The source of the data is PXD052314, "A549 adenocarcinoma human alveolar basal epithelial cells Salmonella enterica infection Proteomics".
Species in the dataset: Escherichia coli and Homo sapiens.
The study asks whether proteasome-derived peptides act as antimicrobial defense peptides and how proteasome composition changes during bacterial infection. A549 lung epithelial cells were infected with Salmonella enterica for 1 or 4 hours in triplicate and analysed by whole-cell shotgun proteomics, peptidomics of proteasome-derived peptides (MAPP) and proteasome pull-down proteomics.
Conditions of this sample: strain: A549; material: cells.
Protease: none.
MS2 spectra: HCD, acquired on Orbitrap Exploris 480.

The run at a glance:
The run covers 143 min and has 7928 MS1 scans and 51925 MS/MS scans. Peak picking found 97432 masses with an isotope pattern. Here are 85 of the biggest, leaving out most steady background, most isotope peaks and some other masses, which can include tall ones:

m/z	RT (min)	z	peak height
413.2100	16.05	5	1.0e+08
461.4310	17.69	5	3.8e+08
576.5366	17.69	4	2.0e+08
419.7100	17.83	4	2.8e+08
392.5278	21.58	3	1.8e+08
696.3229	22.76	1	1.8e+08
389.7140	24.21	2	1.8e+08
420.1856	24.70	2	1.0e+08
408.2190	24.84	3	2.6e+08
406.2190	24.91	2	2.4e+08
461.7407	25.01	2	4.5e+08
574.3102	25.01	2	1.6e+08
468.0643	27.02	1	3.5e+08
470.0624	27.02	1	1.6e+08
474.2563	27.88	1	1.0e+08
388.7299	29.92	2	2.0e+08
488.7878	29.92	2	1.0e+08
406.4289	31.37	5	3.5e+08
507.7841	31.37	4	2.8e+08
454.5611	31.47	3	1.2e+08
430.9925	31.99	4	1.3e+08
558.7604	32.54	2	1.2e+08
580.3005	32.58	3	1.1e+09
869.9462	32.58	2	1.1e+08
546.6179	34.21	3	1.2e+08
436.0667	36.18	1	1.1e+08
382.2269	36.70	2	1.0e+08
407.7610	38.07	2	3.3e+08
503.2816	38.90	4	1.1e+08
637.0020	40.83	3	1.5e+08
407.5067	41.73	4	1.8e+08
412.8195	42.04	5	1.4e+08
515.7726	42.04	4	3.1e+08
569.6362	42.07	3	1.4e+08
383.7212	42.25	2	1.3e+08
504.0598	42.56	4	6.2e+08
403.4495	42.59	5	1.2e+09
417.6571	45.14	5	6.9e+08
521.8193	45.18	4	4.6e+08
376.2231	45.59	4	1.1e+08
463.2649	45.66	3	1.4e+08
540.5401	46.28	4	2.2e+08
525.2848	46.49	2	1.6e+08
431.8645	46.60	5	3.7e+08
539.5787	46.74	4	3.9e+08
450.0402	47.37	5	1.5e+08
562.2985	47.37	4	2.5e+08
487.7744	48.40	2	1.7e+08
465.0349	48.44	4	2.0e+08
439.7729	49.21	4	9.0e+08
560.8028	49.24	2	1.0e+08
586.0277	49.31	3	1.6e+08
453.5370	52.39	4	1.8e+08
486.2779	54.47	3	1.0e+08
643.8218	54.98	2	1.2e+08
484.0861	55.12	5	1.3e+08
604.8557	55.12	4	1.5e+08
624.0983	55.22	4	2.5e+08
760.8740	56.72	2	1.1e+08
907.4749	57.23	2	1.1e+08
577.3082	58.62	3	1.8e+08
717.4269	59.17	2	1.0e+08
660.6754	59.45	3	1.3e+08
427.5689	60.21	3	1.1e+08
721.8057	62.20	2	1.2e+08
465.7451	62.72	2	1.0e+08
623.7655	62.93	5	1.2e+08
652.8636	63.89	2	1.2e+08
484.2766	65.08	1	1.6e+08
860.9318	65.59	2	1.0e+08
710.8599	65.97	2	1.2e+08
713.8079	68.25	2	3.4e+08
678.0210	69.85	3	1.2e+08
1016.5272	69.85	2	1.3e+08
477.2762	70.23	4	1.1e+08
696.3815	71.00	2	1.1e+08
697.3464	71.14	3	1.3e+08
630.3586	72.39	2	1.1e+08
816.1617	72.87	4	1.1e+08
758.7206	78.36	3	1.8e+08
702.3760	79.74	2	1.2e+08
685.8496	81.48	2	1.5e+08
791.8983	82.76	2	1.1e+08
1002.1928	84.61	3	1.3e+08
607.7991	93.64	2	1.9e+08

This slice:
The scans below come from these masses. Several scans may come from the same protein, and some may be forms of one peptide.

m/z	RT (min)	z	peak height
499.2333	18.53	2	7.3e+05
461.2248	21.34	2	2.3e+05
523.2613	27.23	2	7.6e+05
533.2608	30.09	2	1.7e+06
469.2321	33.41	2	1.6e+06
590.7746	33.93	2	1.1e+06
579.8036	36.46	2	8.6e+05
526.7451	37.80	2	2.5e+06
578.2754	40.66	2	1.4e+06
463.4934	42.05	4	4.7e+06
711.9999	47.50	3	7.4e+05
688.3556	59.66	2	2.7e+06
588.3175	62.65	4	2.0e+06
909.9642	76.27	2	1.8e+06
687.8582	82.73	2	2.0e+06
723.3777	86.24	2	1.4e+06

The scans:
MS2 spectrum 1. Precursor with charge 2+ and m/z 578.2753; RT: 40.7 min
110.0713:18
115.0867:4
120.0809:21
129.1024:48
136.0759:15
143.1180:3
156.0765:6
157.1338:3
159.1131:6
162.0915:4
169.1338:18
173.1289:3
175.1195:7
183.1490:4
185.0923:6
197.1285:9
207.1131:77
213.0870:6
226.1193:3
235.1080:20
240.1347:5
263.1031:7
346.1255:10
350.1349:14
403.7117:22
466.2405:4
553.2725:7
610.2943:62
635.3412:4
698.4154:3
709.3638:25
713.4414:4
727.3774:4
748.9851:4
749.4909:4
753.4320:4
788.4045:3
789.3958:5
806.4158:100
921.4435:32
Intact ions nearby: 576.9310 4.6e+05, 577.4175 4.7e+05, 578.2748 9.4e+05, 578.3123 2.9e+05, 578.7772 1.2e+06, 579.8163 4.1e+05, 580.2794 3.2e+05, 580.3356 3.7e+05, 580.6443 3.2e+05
Assigned peaks:
imm F 120.0809
imm Y 136.0759
int. PV-CO 169.1338
y1 175.1195
int. DP-CO 185.0923
int. PV 197.1285
a2 207.1131
int. DP 213.0870
b2 235.1080
int. FD 263.1031
b3 350.1349
y7++ 403.7117
y3 466.2405
y4 553.2725
y5 610.2943
y6 709.3638
y7-H2O 788.4045
y7-NH3 789.3958
y7 806.4158
y8 921.4435
Putative IDs: {"SFDPVGSYQR": "99%"}

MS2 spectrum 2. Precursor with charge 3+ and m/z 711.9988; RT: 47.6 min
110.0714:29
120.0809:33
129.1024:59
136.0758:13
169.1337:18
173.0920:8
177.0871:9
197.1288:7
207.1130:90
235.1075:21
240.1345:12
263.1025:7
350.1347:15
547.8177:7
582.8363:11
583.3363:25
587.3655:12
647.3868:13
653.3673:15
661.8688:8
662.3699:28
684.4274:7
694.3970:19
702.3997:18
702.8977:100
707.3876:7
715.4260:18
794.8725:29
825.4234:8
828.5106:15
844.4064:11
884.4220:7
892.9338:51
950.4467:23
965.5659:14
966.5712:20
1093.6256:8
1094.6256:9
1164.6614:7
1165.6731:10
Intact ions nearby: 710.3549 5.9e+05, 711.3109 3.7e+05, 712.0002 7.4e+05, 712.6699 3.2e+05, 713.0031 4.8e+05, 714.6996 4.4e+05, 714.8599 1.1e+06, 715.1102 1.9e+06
Relative to scan 1, the neutral mass is about 978.44 Da heavier. The peaks in common include that scan's b2 and b3. Shifted by that mass, divided by the ion's charge: that scan's y7++ to 892.9338 (y18++ here).
Assigned peaks:
imm F 120.0809
imm Y 136.0758
y2 177.0871
a2 207.1130
b2 235.1075
b3 350.1347
y16++ 794.8725
y17++ 844.4064
y18-NH3++ 884.4220
y18++ 892.9338
y19++ 950.4467
Putative IDs: {"SFDPVGSYQRDSFKAGGSASA": "90%"}

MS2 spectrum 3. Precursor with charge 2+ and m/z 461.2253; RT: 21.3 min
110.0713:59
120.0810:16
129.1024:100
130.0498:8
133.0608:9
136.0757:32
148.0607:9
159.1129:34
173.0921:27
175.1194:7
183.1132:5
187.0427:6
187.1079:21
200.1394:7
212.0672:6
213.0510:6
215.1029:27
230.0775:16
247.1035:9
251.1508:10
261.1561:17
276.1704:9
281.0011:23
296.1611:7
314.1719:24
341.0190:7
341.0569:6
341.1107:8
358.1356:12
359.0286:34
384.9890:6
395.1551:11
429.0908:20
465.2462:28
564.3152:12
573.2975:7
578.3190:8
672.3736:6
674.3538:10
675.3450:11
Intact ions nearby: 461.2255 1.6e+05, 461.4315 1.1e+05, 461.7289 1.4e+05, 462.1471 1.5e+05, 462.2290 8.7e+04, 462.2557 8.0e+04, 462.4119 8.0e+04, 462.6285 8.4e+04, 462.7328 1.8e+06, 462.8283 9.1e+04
Assigned peaks:
imm F 120.0810
y1 133.0608
b2-H2O 212.0672
b2-NH3 213.0510
b2 230.0775
y2 261.1561
b3-NH3 341.1107
b3 358.1356
y4 465.2462
y5 564.3152
y6-NH3 675.3450
Putative IDs: {"DNQVGFKN": "98%"}

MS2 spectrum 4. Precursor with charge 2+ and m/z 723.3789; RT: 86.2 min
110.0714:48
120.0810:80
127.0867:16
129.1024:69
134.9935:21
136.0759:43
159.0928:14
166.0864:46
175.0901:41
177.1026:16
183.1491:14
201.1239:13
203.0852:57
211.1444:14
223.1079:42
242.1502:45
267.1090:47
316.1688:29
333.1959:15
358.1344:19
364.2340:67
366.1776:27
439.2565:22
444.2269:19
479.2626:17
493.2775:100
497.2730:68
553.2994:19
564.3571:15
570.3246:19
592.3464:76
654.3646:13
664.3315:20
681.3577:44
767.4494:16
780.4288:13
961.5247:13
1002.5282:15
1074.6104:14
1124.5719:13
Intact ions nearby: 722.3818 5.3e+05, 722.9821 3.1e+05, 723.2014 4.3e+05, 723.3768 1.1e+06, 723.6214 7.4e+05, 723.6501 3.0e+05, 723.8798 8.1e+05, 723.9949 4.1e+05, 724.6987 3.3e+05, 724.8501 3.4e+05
Assigned peaks:
imm F 120.0810
y1 166.0864
a2 175.0901
b2 203.0852
y2 223.1079
b3 316.1688
int. DNQ 358.1344
int. PLLD 439.2565
b4 444.2269
int. PLLDN 553.2994
b6 654.3646
int. PLLDNQ 681.3577
b7 767.4494
y9 1002.5282
b10 1124.5719
Putative IDs: {"AMLQPLLDNQVGF": "99%"}

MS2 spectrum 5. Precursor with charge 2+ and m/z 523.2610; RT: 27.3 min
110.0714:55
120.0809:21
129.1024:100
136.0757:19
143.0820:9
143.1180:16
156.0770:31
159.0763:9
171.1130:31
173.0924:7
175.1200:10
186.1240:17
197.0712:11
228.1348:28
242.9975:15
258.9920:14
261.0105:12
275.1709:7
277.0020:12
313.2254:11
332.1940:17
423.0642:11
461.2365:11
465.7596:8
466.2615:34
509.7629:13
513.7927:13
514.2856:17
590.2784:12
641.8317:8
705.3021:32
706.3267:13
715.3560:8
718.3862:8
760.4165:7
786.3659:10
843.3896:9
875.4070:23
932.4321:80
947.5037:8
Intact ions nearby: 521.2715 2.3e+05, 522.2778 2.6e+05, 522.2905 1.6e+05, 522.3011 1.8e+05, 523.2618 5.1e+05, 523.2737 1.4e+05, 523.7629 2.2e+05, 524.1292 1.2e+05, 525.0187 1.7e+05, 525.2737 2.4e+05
Assigned peaks:
a2 143.1180
b2 171.1130
b3 228.1348
y3 275.1709
y4 332.1940
y5 461.2365
y6 590.2784
y7 705.3021
y9 875.4070
y10 932.4321
Putative IDs: {"IGGLDEEGKGA": "99%"}

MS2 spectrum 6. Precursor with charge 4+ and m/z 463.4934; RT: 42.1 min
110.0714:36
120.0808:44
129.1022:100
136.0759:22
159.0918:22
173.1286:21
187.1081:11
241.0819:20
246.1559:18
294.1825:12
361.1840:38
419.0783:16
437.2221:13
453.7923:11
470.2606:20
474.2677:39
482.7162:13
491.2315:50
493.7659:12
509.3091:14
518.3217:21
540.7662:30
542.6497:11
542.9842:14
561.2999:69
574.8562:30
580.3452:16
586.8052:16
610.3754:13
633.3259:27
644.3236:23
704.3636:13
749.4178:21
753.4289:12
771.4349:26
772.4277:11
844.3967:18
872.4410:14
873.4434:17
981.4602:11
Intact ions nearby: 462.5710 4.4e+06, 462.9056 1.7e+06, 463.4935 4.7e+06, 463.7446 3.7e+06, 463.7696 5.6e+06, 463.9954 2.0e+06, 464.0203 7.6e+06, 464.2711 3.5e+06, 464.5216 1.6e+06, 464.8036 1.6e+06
Assigned peaks:
imm H 110.0714
y2 246.1559
y3 361.1840
y4 474.2677
b8-NH3++ 482.7162
b8++ 491.2315
b9++ 540.7662
y5 561.2999
y7-H2O 753.4289
y7 771.4349
b7 844.3967
b8 981.4602
Putative IDs: {"KNMQNVEHVPLSLDRA": "90%"}

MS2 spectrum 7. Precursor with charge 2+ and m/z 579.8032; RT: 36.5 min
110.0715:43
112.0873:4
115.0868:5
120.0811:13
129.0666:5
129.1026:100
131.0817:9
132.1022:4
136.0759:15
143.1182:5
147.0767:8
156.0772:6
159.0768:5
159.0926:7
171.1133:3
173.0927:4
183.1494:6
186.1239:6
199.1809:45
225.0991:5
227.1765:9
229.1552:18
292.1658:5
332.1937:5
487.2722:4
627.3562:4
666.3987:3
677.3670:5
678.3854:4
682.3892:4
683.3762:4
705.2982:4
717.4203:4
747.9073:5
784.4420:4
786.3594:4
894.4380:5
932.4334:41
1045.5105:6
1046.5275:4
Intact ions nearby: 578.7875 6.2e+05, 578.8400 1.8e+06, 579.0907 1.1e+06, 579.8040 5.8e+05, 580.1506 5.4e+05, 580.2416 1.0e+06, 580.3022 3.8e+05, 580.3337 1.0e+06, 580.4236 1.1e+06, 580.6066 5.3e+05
Against scan 5, this peptide measures about 113.08 Da heavier. Recurring here: that scan's y4, y7 and y10.
Assigned peaks:
y2-H2O 129.0666
y2 147.0767
a2 199.1809
b2 227.1765
y4 332.1937
y7 705.2982
y10 932.4334
y11 1045.5105
Putative IDs: {"IIGGLDEEGKGA": "90%"}

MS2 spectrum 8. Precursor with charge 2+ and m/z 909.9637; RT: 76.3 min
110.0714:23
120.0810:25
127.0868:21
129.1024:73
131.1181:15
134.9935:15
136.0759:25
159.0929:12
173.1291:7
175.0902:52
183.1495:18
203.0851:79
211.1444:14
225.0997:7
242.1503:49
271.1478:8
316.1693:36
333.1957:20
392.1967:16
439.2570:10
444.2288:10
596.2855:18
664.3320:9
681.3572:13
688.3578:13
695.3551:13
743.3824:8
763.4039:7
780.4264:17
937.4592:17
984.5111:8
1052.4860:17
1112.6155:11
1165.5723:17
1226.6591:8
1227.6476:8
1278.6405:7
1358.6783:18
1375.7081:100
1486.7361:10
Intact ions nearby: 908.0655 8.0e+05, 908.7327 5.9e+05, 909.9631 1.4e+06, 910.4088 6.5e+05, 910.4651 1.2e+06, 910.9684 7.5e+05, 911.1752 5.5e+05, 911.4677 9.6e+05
Relative to scan 4, the neutral mass is about 373.17 Da heavier. Shared peaks include scan 4's b2, b3 and b4. Shifted by that mass: that scan's y2 to 596.2855 (y5 here), y9 to 1375.7081 (y12 here).
Assigned peaks:
imm F 120.0810
a2 175.0902
int. PL-CO 183.1495
b2 203.0851
int. PL 211.1444
int. LQ 242.1503
b3 316.1693
int. GFK 333.1957
y3 392.1967
int. PLLD 439.2570
b4 444.2288
y5 596.2855
int. PLLDNQ 681.3572
y12++ 688.3578
y6 695.3551
y13-H2O++ 743.3824
y8 937.4592
y9 1052.4860
y10 1165.5723
y12-NH3 1358.6783
y12 1375.7081
y13-NH3 1486.7361
Putative IDs: {"AMLQPLLDNQVGFKNM": "99%"}

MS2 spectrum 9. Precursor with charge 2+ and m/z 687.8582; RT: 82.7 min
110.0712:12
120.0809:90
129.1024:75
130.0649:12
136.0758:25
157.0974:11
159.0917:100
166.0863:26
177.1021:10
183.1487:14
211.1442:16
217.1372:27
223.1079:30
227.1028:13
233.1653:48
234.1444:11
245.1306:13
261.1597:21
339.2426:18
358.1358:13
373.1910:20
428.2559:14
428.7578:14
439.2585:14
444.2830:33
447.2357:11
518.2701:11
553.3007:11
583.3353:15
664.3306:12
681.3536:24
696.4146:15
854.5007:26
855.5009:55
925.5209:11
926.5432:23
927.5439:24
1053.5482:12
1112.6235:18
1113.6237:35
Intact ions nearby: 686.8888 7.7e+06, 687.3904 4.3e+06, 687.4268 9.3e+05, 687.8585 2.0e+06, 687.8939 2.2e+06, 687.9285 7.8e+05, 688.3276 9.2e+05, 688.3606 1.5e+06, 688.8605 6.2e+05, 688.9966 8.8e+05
Compared with scan 4, this peptide measures about 71.04 Da lighter. Recurring here: scan 4's y1 and y2. Shifted by that mass: that scan's b3 to 245.1306 (b2 here), b4 to 373.1910 (b3 here), b6 to 583.3353 (b5 here), b7 to 696.4146 (b6 here), b10 to 1053.5482 (b9 here).
Assigned peaks:
imm F 120.0809
y1 166.0863
a2 217.1372
y2 223.1079
b2 245.1306
int. DNQ 358.1358
b3 373.1910
int. PLLD 439.2585
int. PLLDN 553.3007
b5 583.3353
int. PLLDNQ 681.3536
b6 696.4146
b9 1053.5482
Putative IDs: {"MLQPLLDNQVGF": "99%"}

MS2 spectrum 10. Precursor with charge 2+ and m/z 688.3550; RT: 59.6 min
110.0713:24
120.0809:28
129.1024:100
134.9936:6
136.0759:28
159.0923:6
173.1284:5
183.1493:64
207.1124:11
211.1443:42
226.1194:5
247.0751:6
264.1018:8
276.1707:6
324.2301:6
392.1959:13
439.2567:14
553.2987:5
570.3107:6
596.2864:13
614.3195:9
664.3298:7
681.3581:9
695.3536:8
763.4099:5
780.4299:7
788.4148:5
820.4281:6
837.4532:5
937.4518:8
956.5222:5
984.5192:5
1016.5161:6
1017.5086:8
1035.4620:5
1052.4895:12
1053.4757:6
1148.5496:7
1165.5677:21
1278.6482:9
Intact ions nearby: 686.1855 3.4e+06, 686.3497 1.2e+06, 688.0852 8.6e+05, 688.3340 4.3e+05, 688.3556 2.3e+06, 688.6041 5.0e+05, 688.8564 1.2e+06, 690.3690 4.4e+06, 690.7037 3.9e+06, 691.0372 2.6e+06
Relative to scan 8, this peptide measures about 443.22 Da lighter. Shared peaks include that scan's y3, y5, y6, y8, y9 and y10.
Assigned peaks:
imm F 120.0809
a2 183.1493
b2 211.1443
y2-NH3 247.0751
y2 264.1018
int. FK 276.1707
b3 324.2301
y3 392.1959
b4 439.2567
b5 553.2987
y5 596.2864
b6-NH3 664.3298
b6 681.3581
y6 695.3536
b7-NH3 763.4099
b7 780.4299
b8-NH3 820.4281
b8 837.4532
y8 937.4518
a9 956.5222
b9 984.5192
y9-NH3 1035.4620
y9 1052.4895
y10-NH3 1148.5496
y10 1165.5677
y11 1278.6482
Putative IDs: {"PLLDNQVGFKNM": "99%"}

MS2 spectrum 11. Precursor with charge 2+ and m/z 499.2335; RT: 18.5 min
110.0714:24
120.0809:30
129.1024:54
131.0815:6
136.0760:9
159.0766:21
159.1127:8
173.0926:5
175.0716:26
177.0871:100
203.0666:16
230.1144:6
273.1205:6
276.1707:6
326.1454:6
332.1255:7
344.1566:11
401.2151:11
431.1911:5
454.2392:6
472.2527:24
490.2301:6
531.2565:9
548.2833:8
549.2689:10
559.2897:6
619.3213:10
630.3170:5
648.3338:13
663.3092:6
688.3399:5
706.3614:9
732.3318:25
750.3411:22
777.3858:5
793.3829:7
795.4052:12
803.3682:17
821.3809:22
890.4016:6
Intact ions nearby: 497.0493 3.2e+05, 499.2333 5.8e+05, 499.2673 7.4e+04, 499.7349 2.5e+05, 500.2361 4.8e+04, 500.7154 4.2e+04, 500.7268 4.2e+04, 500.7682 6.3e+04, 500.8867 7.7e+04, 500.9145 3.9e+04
Assigned peaks:
imm F 120.0809
y2-H2O 159.0766
a2 175.0716
y2 177.0871
b2 203.0666
y3-H2O 230.1144
int. AGGS 273.1205
int. FK 276.1707
b3-H2O 332.1255
y6-H2O 431.1911
prec-H2O++ 490.2301
b5-H2O 531.2565
b5 549.2689
y8-H2O 630.3170
y8 648.3338
b7 663.3092
b8-H2O 732.3318
b8 750.3411
y9-H2O 777.3858
a9 793.3829
y9 795.4052
b9-H2O 803.3682
b9 821.3809
b10-H2O 890.4016
Putative IDs: {"DSFKAGGSASA": "99%"}

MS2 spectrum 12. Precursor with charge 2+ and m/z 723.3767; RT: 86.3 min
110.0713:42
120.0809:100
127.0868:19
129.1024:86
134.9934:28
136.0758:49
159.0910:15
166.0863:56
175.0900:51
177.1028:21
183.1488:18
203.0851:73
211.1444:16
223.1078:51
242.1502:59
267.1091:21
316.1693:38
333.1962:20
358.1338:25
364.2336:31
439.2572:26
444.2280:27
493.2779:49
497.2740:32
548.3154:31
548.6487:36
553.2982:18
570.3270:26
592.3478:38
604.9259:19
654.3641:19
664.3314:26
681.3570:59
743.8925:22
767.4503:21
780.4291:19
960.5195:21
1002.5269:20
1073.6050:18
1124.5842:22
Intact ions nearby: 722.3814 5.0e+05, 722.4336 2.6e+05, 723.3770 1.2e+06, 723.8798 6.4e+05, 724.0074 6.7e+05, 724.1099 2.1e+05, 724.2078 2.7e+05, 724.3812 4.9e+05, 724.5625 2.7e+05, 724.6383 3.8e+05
The same precursor as scan 4 and at about the same time. The peaks in common include that scan's b3, b4, b6, b7, b10, y1, y2 and y9.
Assigned peaks:
imm F 120.0809
y1 166.0863
a2 175.0900
b2 203.0851
y2 223.1078
b3 316.1693
int. DNQ 358.1338
int. PLLD 439.2572
b4 444.2280
int. PLLDN 553.2982
b6 654.3641
int. PLLDNQ 681.3570
b7 767.4503
y9 1002.5269
b10 1124.5842
Putative IDs: {"AMLQPLLDNQVGF": "99%"}

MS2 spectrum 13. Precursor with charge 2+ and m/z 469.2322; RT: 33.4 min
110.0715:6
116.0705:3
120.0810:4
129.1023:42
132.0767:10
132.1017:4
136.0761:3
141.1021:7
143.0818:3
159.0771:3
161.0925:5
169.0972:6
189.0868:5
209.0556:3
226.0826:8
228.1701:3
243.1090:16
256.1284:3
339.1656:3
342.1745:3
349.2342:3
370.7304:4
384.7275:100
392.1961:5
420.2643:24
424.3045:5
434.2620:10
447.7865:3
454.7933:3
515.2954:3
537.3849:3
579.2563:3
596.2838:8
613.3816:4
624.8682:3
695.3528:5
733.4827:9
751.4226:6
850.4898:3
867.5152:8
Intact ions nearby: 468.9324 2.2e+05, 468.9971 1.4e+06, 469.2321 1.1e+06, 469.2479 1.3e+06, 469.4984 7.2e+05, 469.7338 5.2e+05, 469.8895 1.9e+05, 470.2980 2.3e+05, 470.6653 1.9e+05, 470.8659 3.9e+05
Compared with scan 10, the neutral mass is about 438.25 Da lighter. Recurring here: scan 10's y3, y5 and y6. Moved by the same mass: scan 10's b6 to 243.1090 (b2 here), b7 to 342.1745 (b3 here).
Assigned peaks:
imm F 120.0810
b2-NH3 226.0826
b2 243.1090
b3 342.1745
y3 392.1961
y5-NH3 579.2563
y5 596.2838
y6 695.3528
Putative IDs: {"NQVGFKNM": "90%"}

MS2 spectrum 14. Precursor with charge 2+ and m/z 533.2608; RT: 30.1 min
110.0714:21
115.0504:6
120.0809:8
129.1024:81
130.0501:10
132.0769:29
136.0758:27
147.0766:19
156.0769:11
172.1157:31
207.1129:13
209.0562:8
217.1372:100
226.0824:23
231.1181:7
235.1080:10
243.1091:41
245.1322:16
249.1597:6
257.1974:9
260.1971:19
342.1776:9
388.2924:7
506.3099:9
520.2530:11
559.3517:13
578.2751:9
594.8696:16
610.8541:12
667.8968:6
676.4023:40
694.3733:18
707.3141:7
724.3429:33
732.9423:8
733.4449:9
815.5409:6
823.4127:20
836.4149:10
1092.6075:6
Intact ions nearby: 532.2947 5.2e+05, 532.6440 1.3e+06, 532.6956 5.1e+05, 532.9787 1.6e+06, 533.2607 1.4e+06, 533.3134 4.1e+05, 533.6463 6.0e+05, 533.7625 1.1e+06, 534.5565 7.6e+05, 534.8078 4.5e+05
Compared with scan 13, this peptide measures about 128.06 Da heavier. Shared peaks include that scan's b2 and b3. Moved by the same mass: scan 13's y3 to 520.2530 (y4 here), y5 to 724.3429 (y6 here), y6 to 823.4127 (y7 here).
Assigned peaks:
imm F 120.0809
y1-NH3 130.0501
y1 147.0766
b2-NH3 226.0824
b2 243.1091
b3 342.1776
y4 520.2530
y6-NH3 707.3141
y6 724.3429
y7 823.4127
Putative IDs: {"NQVGFKNMQ": "99%"}

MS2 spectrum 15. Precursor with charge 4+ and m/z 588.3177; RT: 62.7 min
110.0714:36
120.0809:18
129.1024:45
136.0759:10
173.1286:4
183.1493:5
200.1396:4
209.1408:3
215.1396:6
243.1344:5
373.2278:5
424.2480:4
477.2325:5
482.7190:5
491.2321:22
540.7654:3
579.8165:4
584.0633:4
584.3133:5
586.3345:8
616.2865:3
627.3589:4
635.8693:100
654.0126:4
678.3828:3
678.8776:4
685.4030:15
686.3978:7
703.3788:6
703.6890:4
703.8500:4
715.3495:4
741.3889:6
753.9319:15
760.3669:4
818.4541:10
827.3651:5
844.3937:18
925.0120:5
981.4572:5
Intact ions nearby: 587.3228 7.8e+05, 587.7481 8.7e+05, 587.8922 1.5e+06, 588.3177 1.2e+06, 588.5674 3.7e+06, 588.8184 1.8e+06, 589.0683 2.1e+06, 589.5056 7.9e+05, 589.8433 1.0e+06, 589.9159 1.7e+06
Compared with scan 6, the neutral mass is about 499.30 Da heavier. The peaks in common include scan 6's b7, b8, b8++ and b9++.
Assigned peaks:
imm H 110.0714
y6++ 373.2278
y11+++ 424.2480
b8-NH3++ 482.7190
b8++ 491.2321
b9++ 540.7654
prec-NH3++++ 584.0633
prec-NH3++++ isotope 584.3133
b5 616.2865
y11-NH3++ 627.3589
y11++ 635.8693
y12++ 685.4030
y18+++ 703.3788
b6 715.3495
y19+++ 741.3889
y13++ 753.9319
y14++ 818.4541
b7-NH3 827.3651
b7 844.3937
y16++ 925.0120
b8 981.4572
Putative IDs: {"KNMQNVEHVPLSLDRAMRLV": "90%"}

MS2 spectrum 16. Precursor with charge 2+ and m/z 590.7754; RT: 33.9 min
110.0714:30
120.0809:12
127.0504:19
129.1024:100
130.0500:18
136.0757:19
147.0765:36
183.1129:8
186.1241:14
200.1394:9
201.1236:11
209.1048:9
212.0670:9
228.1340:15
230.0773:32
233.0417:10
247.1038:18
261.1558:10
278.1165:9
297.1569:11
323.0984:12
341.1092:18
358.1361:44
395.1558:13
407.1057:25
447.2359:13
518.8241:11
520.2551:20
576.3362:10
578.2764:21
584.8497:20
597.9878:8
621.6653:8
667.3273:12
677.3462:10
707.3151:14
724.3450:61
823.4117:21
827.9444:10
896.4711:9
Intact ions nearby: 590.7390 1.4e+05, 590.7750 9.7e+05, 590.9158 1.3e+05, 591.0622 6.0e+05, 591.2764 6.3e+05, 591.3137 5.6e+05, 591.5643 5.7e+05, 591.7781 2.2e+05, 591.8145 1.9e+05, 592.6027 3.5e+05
Against scan 14, this peptide measures about 115.03 Da heavier. The peaks in common include that scan's y1, y4, y6 and y7. Moved by the same mass: that scan's b2 to 358.1361 (b3 here).
Assigned peaks:
imm F 120.0809
y1-NH3 130.0500
y1 147.0765
int. QV-CO 200.1394
b2-H2O 212.0670
int. QV 228.1340
b2 230.0773
y2 278.1165
b3-NH3 341.1092
b3 358.1361
int. GFKN 447.2359
y4 520.2551
y5 667.3273
y6-NH3 707.3151
y6 724.3450
y7 823.4117
Putative IDs: {"DNQVGFKNMQ": "99%"}

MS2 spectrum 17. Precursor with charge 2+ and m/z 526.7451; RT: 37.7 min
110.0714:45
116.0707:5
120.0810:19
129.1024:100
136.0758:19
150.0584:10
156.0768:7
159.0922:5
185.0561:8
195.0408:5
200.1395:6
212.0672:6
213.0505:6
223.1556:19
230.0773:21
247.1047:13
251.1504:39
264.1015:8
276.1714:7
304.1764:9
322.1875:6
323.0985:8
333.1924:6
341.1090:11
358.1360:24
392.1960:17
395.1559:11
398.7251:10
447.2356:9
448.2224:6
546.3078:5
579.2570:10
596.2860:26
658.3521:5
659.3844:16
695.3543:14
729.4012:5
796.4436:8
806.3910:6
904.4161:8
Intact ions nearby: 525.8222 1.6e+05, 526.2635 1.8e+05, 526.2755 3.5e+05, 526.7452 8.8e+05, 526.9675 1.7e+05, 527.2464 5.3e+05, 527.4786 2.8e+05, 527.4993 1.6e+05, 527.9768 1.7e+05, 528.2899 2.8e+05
Relative to scan 13, the neutral mass is about 115.03 Da heavier. Shared peaks include that scan's y3, y5 and y6. Shifted by that mass: scan 13's b2 to 358.1360 (b3 here).
Assigned peaks:
imm F 120.0810
y1 150.0584
b2-H2O 212.0672
b2-NH3 213.0505
b2 230.0773
y2 264.1015
int. GFK 333.1924
b3-NH3 341.1090
b3 358.1360
y3 392.1960
int. GFKN 447.2356
y5-NH3 579.2570
y5 596.2860
y6 695.3543
y7-NH3 806.3910
Putative IDs: {"DNQVGFKNM": "99%"}

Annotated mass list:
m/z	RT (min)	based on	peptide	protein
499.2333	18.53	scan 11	DSFKAGGSASA	PSMB1
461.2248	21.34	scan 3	DNQVGFKN	PSMB1
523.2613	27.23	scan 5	IGGLDEEGKGA	PSMB1
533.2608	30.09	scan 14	NQVGFKNMQ	PSMB1
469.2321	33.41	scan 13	NQVGFKNM	PSMB1
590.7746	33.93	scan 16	DNQVGFKNMQ	PSMB1
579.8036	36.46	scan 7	IIGGLDEEGKGA	PSMB1
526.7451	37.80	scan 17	DNQVGFKNM	PSMB1
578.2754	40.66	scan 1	SFDPVGSYQR	PSMB1
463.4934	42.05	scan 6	KNMQNVEHVPLSLDRA	PSMB1
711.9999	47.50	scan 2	SFDPVGSYQRDSFKAGGSASA	PSMB1
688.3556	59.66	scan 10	PLLDNQVGFKNM	PSMB1
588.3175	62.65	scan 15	KNMQNVEHVPLSLDRAMRLV	PSMB1
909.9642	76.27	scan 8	AMLQPLLDNQVGFKNM	PSMB1
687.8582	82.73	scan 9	MLQPLLDNQVGF	PSMB1
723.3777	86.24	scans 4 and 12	AMLQPLLDNQVGF	PSMB1

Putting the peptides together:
- Scans 1, 2, 3, 4, 5, 6, 7, 8, 9, 10, 11, 12, 13, 14, 15, 16 and 17: 16 peptides of Proteasome subunit beta type-1 (PSMB1, P20618). These scans cover residues 137-148 and 151-203 of its 241 residues.